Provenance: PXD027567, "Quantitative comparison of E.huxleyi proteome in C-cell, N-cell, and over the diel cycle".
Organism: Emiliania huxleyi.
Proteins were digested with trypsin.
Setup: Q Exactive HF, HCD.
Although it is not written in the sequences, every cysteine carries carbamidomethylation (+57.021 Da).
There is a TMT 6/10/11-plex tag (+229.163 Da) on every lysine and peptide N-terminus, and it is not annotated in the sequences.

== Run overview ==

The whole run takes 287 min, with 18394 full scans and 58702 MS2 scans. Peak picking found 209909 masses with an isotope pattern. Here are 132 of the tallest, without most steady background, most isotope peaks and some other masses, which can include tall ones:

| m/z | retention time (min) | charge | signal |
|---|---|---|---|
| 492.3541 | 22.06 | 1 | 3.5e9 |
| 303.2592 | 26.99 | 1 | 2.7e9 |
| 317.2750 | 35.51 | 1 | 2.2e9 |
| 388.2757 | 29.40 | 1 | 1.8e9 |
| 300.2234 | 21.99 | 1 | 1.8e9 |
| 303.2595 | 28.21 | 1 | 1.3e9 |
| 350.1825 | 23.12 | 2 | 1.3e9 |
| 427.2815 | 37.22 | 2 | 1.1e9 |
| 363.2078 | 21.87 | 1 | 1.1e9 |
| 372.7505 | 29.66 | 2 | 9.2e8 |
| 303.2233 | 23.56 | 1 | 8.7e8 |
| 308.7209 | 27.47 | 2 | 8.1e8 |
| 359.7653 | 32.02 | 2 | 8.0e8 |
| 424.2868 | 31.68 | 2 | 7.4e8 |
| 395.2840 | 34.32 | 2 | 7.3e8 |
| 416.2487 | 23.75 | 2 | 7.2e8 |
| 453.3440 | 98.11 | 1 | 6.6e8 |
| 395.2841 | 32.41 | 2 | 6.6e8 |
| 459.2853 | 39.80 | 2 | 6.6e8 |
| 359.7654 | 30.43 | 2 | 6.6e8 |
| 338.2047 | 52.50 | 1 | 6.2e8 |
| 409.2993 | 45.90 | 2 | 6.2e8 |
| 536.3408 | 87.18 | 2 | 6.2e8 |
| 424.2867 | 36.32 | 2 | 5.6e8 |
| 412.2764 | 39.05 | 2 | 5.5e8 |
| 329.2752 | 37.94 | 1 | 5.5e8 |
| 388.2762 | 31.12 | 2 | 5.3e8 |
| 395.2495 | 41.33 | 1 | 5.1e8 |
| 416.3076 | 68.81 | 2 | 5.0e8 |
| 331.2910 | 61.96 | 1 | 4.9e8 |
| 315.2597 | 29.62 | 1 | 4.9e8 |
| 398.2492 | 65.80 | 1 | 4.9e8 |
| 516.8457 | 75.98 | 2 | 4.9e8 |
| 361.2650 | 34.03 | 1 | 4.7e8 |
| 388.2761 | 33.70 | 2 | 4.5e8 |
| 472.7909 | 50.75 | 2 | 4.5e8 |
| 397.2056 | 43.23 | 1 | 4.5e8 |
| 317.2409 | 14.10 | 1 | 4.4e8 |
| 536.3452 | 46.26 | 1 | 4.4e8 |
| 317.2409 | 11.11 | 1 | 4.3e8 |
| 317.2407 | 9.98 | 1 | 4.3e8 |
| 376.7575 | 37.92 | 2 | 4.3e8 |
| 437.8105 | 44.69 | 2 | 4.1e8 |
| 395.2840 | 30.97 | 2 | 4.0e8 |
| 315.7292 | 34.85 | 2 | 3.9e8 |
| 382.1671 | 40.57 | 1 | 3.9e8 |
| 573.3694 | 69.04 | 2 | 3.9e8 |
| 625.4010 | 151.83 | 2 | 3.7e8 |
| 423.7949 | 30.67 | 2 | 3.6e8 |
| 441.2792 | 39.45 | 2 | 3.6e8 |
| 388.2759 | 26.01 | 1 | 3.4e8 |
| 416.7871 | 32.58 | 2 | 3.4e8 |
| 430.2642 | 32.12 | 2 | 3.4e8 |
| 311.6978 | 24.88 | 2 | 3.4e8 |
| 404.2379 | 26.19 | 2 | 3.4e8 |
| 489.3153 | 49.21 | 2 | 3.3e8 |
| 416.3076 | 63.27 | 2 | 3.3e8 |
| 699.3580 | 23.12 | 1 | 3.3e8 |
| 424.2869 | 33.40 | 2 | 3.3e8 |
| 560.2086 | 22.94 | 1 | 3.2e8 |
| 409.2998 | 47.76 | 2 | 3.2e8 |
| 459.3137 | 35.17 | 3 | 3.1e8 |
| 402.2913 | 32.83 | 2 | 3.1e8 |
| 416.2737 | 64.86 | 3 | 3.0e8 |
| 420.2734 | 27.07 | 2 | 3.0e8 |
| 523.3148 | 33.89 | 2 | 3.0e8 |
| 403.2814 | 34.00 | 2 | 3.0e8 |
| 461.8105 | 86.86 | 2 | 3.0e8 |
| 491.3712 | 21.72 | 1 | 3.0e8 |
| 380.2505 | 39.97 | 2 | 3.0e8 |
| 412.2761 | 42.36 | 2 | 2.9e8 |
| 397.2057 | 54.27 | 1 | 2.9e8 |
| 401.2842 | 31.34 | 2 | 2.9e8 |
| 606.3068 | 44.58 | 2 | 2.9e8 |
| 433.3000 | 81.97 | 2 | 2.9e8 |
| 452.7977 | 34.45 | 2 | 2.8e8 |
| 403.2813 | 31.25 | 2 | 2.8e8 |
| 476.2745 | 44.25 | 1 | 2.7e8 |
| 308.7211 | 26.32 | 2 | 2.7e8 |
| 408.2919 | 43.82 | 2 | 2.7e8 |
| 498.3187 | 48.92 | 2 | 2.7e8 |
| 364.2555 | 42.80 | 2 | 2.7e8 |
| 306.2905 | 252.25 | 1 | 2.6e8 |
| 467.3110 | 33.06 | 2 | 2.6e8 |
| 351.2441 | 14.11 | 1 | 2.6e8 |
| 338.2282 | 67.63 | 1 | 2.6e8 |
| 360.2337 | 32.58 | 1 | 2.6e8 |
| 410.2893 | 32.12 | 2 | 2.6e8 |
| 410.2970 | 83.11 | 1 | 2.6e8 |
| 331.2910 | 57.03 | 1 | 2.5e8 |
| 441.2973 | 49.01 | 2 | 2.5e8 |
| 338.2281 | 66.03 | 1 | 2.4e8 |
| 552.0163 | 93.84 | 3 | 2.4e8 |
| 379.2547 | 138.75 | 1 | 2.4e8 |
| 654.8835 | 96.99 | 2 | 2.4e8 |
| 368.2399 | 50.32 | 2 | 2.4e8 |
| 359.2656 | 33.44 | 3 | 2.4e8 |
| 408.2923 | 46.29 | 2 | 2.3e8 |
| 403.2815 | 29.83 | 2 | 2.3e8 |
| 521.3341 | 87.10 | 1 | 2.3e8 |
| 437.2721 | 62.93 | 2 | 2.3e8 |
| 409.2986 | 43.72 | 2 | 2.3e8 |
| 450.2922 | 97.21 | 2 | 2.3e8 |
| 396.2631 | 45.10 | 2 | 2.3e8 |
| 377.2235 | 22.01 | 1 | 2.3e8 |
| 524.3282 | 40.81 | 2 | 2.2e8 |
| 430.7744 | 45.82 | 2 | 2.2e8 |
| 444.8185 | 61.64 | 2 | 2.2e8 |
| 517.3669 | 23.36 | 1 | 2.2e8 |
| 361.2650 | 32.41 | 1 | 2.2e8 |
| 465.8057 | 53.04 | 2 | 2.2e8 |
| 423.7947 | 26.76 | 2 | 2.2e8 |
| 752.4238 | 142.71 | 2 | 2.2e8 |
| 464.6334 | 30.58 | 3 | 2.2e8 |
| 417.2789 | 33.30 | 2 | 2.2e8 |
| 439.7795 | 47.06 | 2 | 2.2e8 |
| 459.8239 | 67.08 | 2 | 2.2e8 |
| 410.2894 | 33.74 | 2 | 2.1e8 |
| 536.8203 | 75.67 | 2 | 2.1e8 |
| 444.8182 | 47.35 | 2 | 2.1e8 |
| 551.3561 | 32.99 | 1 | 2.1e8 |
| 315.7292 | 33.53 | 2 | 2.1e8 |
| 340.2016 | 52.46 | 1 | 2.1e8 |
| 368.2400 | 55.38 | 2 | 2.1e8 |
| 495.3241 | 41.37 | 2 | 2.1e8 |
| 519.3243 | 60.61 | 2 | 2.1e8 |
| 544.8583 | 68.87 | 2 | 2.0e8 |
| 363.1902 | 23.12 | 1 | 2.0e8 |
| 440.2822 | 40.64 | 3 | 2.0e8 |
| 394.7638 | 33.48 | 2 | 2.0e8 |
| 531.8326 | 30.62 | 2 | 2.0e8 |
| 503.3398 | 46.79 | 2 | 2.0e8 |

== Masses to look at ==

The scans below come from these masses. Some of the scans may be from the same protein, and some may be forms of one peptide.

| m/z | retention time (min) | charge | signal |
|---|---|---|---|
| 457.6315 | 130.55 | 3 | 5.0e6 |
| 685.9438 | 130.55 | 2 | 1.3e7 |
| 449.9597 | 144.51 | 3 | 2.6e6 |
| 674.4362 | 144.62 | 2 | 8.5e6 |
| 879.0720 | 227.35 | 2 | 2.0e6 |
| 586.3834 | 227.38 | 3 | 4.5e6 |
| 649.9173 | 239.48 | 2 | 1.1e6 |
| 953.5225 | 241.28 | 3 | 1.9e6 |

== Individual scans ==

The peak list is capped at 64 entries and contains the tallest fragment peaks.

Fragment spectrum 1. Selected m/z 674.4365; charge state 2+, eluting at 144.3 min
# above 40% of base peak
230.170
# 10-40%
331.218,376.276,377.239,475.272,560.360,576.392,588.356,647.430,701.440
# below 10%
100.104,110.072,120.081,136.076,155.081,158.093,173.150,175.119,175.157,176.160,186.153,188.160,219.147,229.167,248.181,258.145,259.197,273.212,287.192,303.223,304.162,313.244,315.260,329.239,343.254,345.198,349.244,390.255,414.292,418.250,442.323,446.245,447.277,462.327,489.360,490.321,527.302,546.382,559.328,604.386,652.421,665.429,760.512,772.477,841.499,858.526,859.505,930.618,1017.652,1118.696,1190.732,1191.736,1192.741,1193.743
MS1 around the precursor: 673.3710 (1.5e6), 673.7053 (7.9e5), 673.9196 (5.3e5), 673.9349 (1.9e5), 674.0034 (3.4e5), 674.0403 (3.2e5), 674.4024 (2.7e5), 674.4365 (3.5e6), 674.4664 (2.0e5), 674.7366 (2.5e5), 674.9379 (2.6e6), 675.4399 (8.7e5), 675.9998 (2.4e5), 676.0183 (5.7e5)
Peptide call: TSGLIASLK (0.99)
Source protein: ABC transporter domain-containing protein (EHUX00137_LOCUS14760, A0A7S3W9T2)
Fragment annotation: 376.28: y1, 489.36: y2, 576.39: y3, 647.43: y4, 760.51: y5, 930.62: y7, 1017.65: y8, 331.22: b1, 418.25: b2, 475.27: b3, 588.36: b4, 701.44: b5, 772.48: b6, 859.51: b7, 841.50: b7-H2O, 303.22: a1, 390.26: a2, 447.28: a3, 560.36: a4, 665.43: precursor-H2O²⁺, 258.15: int. SGL, 230.17: tag ion

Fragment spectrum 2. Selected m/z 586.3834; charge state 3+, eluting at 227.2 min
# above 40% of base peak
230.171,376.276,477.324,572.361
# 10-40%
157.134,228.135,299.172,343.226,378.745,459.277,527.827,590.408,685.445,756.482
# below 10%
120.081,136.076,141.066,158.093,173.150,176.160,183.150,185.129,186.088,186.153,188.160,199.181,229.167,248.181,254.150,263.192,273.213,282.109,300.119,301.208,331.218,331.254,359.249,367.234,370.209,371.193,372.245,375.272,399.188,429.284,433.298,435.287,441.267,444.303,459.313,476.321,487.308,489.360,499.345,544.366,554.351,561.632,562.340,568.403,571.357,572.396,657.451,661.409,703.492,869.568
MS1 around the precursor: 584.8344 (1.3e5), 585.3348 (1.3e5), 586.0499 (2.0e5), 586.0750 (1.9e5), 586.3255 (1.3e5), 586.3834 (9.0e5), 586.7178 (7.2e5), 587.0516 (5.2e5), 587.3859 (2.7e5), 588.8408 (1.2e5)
Peptide call: AASLIALNALLTK (0.99)
Source protein: ABC transporter domain-containing protein (EHUX00137_LOCUS14760, A0A7S3W9T2)
Fragment annotation: 376.28: y1, 477.32: y2, 590.41: y3, 703.49: y4, 301.21: b1, 372.25: b2, 459.28: b3, 572.36: b4, 685.45: b5, 756.48: b6, 869.57: b7, 359.25: y1-NH3, 459.31: y2-H2O, 572.40: y3-H2O, 441.27: b3-H2O, 554.35: b4-H2O, 273.21: a1, 544.37: a4, 657.45: a5, 157.13: int. IA-CO, 158.09: int. NA-CO, 185.13: int. IA, 186.09: int. NA, 228.14: int. LN, 299.17: int. ALN, 370.21: int. ALNA, 230.17: tag ion

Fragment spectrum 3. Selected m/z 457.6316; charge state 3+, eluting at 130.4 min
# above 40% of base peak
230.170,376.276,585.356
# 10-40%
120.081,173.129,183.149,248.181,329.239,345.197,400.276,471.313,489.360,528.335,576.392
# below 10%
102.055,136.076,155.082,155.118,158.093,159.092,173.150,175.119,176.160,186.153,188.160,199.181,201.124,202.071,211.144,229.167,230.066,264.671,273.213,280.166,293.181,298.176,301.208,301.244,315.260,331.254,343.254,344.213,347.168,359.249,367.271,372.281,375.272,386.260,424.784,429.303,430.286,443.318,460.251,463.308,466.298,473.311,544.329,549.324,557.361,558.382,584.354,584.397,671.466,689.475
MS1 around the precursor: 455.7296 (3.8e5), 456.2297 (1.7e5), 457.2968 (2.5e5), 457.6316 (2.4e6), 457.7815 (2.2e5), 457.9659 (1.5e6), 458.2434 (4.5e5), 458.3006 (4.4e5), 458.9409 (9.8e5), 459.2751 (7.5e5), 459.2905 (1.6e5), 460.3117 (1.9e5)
Peptide call: VAAGGPLSLK (0.99)
Source protein: ABC transporter domain-containing protein (EHUX00137_LOCUS14760, A0A7S3W9T2)
Fragment annotation: 376.28: y1, 489.36: y2, 576.39: y3, 689.48: y4, 329.24: b1, 400.28: b2, 471.31: b3, 528.34: b4, 585.36: b5, 359.25: y1-NH3, 558.38: y3-H2O, 671.47: y4-H2O, 301.24: a1, 372.28: a2, 443.32: a3, 557.36: a5, 155.08: int. GP, 173.13: int. LS-CO, 183.15: int. PL-CO, 201.12: int. LS, 211.14: int. PL, 280.17: int. PLS-H2O, 298.18: int. PLS, 230.17: tag ion

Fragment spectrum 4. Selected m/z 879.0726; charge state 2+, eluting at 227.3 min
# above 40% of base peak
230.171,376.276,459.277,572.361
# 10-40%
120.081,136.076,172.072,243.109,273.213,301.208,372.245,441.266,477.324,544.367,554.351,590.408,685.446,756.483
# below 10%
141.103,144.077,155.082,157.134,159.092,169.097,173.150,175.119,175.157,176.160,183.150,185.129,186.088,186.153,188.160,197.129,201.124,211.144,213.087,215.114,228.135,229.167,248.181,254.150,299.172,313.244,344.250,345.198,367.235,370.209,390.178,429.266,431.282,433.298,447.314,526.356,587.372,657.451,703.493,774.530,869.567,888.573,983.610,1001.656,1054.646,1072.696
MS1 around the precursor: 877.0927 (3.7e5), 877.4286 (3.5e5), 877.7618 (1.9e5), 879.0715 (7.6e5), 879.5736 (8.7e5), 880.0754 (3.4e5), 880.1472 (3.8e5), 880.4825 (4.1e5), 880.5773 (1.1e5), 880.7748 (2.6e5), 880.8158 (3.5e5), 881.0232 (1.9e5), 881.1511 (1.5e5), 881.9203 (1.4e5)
Same neutral mass as scan 2, in a different charge state and at about the same time. Recurring here: scan 2's b4, b5, b6, b7, y1, y2, y3 and y4.
Peptide call: AASLIALNALLTK (0.99)
Source protein: ABC transporter domain-containing protein (EHUX00137_LOCUS14760, A0A7S3W9T2)
Fragment annotation: 376.28: y1, 477.32: y2, 590.41: y3, 703.49: y4, 774.53: y5, 888.57: y6, 1001.66: y7, 1072.70: y8, 301.21: b1, 372.25: b2, 459.28: b3, 572.36: b4, 685.45: b5, 756.48: b6, 869.57: b7, 983.61: b8, 1054.65: b9, 441.27: b3-H2O, 554.35: b4-H2O, 273.21: a1, 344.25: a2, 431.28: a3, 544.37: a4, 657.45: a5, 157.13: int. IA-CO, 185.13: int. IA, 186.09: int. NA, 201.12: int. SL, 228.14: int. LN, 299.17: int. ALN, 370.21: int. ALNA, 230.17: tag ion

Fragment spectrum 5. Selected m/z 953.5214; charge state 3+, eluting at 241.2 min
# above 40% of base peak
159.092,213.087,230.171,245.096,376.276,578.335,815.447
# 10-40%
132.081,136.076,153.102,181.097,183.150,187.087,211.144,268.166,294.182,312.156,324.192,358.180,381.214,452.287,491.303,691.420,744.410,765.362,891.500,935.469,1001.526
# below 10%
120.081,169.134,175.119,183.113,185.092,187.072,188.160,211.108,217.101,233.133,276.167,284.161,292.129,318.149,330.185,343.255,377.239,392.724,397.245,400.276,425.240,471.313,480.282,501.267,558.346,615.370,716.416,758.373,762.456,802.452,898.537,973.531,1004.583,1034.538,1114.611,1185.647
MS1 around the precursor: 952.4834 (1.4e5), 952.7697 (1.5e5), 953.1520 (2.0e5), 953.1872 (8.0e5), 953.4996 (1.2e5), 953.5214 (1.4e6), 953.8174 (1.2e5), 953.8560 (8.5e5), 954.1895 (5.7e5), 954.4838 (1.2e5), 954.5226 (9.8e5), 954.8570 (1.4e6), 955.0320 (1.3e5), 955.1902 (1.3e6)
Peptide call: LGASGEAWIAPM(ox)LPDVIEALSDK isolated at M+1 (0.95)
Source protein: ABC transporter domain-containing protein (EHUX00137_LOCUS14760, A0A7S3W9T2)
Fragment annotation: 376.28: y1, 491.30: y2, 578.34: y3, 691.42: y4, 762.46: y5, 891.50: y6, 1004.58: y7, 343.26: b1, 400.28: b2, 471.31: b3, 558.35: b4, 615.37: b5, 744.41: b6, 815.45: b7, 1001.53: b8, 1114.61: b9, 1185.65: b10, 716.42: a6, 973.53: a8, 183.15: int. LP-CO, 185.09: int. PD-CO, 187.07: int. GE, 211.14: int. LP, 213.09: int. PD, 217.10: int. PM(ox)-CO, 245.10: int. PM(ox), 312.16: int. PDV, 358.18: int. PM(ox)L, 425.24: int. LPDV, 159.09: Imm-W, 230.17: tag ion

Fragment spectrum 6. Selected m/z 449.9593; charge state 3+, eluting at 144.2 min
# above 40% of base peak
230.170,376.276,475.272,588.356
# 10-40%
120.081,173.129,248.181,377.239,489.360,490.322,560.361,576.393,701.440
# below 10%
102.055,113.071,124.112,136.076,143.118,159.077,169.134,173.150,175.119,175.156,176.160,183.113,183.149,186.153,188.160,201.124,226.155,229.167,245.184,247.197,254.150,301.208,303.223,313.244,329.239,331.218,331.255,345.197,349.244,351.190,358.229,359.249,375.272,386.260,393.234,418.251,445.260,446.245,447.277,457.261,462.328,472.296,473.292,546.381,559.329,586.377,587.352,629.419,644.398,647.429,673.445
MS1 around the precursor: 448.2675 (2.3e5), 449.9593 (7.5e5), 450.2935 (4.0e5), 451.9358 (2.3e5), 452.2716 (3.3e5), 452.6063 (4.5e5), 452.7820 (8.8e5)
The same neutral mass as scan 1, in a different charge state and at about the same time. Recurring here: scan 1's b2, b3, b4, b5, y1, y2, y3 and y4.
Peptide call: TSGLIASLK (0.99)
Source protein: ABC transporter domain-containing protein (EHUX00137_LOCUS14760, A0A7S3W9T2)
Fragment annotation: 376.28: y1, 489.36: y2, 245.18: y2²⁺, 576.39: y3, 647.43: y4, 331.22: b1, 418.25: b2, 475.27: b3, 588.36: b4, 701.44: b5, 359.25: y1-NH3, 629.42: y4-H2O, 457.26: b3-H2O, 303.22: a1, 447.28: a3, 560.36: a4, 673.45: a5, 159.08: int. AS, 173.13: int. SL-CO, 183.11: int. SL-H2O, 201.12: int. SL, 230.17: tag ion

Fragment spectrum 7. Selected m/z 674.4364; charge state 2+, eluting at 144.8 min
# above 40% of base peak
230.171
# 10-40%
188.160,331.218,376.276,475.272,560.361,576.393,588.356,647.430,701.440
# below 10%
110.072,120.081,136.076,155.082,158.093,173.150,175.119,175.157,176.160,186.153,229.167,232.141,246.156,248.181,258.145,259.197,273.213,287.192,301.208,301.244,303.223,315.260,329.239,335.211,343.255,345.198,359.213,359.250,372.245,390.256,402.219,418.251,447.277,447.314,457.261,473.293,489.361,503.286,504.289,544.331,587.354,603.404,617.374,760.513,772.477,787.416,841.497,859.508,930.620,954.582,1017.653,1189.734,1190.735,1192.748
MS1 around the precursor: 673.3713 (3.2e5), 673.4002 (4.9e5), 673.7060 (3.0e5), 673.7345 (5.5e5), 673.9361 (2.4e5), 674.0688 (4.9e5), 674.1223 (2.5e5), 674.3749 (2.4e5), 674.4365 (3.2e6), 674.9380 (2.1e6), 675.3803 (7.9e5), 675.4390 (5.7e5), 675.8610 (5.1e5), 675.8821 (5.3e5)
Same precursor as scan 1. Recurring here: that scan's b7, y1, y2, y3, y4, y5, y7 and y8.
Peptide call: TSGLIASLK (0.99)
Source protein: ABC transporter domain-containing protein (EHUX00137_LOCUS14760, A0A7S3W9T2)
Fragment annotation: 376.28: y1, 489.36: y2, 576.39: y3, 647.43: y4, 760.51: y5, 930.62: y7, 1017.65: y8, 331.22: b1, 418.25: b2, 475.27: b3, 588.36: b4, 701.44: b5, 772.48: b6, 859.51: b7, 359.25: y1-NH3, 372.25: y5-NH3²⁺, 457.26: b3-H2O, 841.50: b7-H2O, 954.58: b8-H2O, 303.22: a1, 390.26: a2, 447.28: a3, 560.36: a4, 258.15: int. SGL, 230.17: tag ion

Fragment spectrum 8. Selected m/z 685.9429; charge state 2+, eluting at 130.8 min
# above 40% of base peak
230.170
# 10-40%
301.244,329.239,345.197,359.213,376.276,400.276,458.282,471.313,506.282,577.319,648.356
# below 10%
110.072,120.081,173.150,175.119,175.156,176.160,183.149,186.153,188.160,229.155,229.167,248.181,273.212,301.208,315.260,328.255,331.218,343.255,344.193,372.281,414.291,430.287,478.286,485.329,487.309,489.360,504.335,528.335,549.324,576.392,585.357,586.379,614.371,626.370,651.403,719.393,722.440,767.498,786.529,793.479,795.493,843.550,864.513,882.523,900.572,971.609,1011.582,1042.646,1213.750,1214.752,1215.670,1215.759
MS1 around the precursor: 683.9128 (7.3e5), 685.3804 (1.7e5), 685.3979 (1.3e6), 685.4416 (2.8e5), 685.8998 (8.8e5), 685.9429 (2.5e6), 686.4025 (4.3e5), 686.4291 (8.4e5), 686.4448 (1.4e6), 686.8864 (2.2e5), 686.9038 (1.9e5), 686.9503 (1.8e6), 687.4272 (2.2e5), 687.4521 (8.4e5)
The same neutral mass as scan 3, at another charge and at about the same time. The peaks in common include scan 3's b1, b2, b3, b4, b5, y1, y2 and y3.
Peptide call: VAAGGPLSLK (0.99)
Source protein: ABC transporter domain-containing protein (EHUX00137_LOCUS14760, A0A7S3W9T2)
Fragment annotation: 376.28: y1, 489.36: y2, 576.39: y3, 786.53: y5, 843.55: y6, 900.57: y7, 971.61: y8, 1042.65: y9, 329.24: b1, 400.28: b2, 471.31: b3, 528.34: b4, 585.36: b5, 795.49: b7, 882.52: b8, 864.51: b8-H2O, 301.24: a1, 372.28: a2, 767.50: a7, 230.17: tag ion
Further peaks fit a co-eluting peptide: EFAAAFQK, 2+, precursor 685.40. Ions: 504.34: y2, 506.28: b2, 577.32: b3, 648.36: b4, 651.40: y3, 719.39: b5, 722.44: y4, 793.48: y5, 1011.58: y7

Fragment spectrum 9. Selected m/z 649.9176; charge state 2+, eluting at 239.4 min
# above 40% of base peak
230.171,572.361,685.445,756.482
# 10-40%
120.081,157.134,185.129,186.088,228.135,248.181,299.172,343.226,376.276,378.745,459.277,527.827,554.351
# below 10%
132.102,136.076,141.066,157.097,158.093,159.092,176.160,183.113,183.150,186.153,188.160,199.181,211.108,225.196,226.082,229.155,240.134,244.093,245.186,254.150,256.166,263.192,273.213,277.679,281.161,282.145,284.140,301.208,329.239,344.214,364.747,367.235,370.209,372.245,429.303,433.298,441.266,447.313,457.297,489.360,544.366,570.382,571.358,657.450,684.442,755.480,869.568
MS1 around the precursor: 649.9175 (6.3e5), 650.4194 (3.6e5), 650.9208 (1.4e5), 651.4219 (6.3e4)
Against scan 2, this peptide measures about 458.31 Da lighter. Recurring here: that scan's b1, b2, b3, b4, b5, b6 and b7. Shifted by that mass: that scan's y3 to 132.10 (y1 here), y4 to 245.19 (y2 here).
Peptide call: AASLIALNALL (0.99)
Source protein: ABC transporter domain-containing protein (EHUX00137_LOCUS14760, A0A7S3W9T2)
Fragment annotation: 132.10: y1, 245.19: y2, 301.21: b1, 372.25: b2, 459.28: b3, 572.36: b4, 685.45: b5, 756.48: b6, 869.57: b7, 441.27: b3-H2O, 554.35: b4-H2O, 273.21: a1, 544.37: a4, 657.45: a5, 157.13: int. IA-CO, 158.09: int. NA-CO, 185.13: int. IA, 186.09: int. NA, 228.14: int. LN, 299.17: int. ALN, 370.21: int. ALNA, 230.17: tag ion

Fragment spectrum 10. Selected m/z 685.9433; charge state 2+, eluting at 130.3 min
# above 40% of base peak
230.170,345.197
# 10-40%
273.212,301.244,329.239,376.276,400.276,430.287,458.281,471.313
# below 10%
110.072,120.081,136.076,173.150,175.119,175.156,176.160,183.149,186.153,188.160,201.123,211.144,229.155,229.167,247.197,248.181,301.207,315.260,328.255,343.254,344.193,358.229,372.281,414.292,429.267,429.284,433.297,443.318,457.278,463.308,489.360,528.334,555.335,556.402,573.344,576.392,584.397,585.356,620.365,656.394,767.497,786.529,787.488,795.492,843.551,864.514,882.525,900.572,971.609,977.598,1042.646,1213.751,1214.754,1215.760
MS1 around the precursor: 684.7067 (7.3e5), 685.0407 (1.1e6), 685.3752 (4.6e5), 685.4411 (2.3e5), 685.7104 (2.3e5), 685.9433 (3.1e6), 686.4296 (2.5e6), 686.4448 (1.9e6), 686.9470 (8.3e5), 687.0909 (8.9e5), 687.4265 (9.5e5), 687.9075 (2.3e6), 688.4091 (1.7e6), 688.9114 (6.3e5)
Same precursor as scan 8. Shared peaks include that scan's y1, y2, y3, y5, y6, y7, y8 and y9.
Peptide call: VAAGGPLSLK (0.99)
Source protein: ABC transporter domain-containing protein (EHUX00137_LOCUS14760, A0A7S3W9T2)
Fragment annotation: 376.28: y1, 489.36: y2, 576.39: y3, 786.53: y5, 843.55: y6, 900.57: y7, 971.61: y8, 1042.65: y9, 329.24: b1, 400.28: b2, 471.31: b3, 528.33: b4, 585.36: b5, 795.49: b7, 882.53: b8, 864.51: b8-H2O, 977.60: b9-H2O, 301.24: a1, 372.28: a2, 443.32: a3, 767.50: a7, 230.17: tag ion

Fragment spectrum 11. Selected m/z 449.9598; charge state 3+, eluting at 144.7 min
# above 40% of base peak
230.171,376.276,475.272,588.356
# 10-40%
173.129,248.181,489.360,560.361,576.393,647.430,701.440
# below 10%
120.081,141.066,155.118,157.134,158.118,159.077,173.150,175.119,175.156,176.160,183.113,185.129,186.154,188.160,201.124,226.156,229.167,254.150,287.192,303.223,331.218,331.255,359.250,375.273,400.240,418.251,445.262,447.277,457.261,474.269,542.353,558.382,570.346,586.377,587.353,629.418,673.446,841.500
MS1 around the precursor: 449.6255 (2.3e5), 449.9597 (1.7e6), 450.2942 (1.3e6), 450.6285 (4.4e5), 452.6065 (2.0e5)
Same neutral mass as scan 7, in a different charge state and at about the same time. Shared peaks include scan 7's b2, b3, b4, b5, y1, y2, y3 and y4.
Peptide call: TSGLIASLK (0.99)
Source protein: ABC transporter domain-containing protein (EHUX00137_LOCUS14760, A0A7S3W9T2)
Fragment annotation: 376.28: y1, 489.36: y2, 576.39: y3, 647.43: y4, 331.22: b1, 418.25: b2, 475.27: b3, 588.36: b4, 701.44: b5, 359.25: y1-NH3, 558.38: y3-H2O, 629.42: y4-H2O, 400.24: b2-H2O, 457.26: b3-H2O, 570.35: b4-H2O, 841.50: b7-H2O, 303.22: a1, 447.28: a3, 560.36: a4, 673.45: a5, 141.07: int. AS-H2O, 157.13: int. IA-CO, 159.08: int. AS, 173.13: int. SL-CO, 183.11: int. SL-H2O, 185.13: int. IA, 201.12: int. SL, 230.17: tag ion

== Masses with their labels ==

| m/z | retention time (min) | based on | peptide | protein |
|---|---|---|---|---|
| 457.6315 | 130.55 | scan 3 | VAAGGPLSLK | ABC transporter domain-containing protein (A0A7S3W9T2) |
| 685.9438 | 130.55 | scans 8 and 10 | VAAGGPLSLK | ABC transporter domain-containing protein (A0A7S3W9T2) |
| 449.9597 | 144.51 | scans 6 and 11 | TSGLIASLK | ABC transporter domain-containing protein (A0A7S3W9T2) |
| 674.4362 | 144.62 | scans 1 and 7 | TSGLIASLK | ABC transporter domain-containing protein (A0A7S3W9T2) |
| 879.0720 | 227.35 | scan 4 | AASLIALNALLTK | ABC transporter domain-containing protein (A0A7S3W9T2) |
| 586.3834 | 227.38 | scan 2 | AASLIALNALLTK | ABC transporter domain-containing protein (A0A7S3W9T2) |
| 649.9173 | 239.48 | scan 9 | AASLIALNALL | ABC transporter domain-containing protein (A0A7S3W9T2) |
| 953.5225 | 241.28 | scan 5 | LGASGEAWIAPM(ox)LPDVIEALSDK isolated at M+1 | ABC transporter domain-containing protein (A0A7S3W9T2) |

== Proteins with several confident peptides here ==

- Scans 1, 2, 3, 4, 5, 6, 7, 8, 9, 10 and 11: 5 peptides of ABC transporter domain-containing protein (EHUX00137_LOCUS14760, A0A7S3W9T2). These scans cover residues 47-65 and 80-115 of its 1012 residues.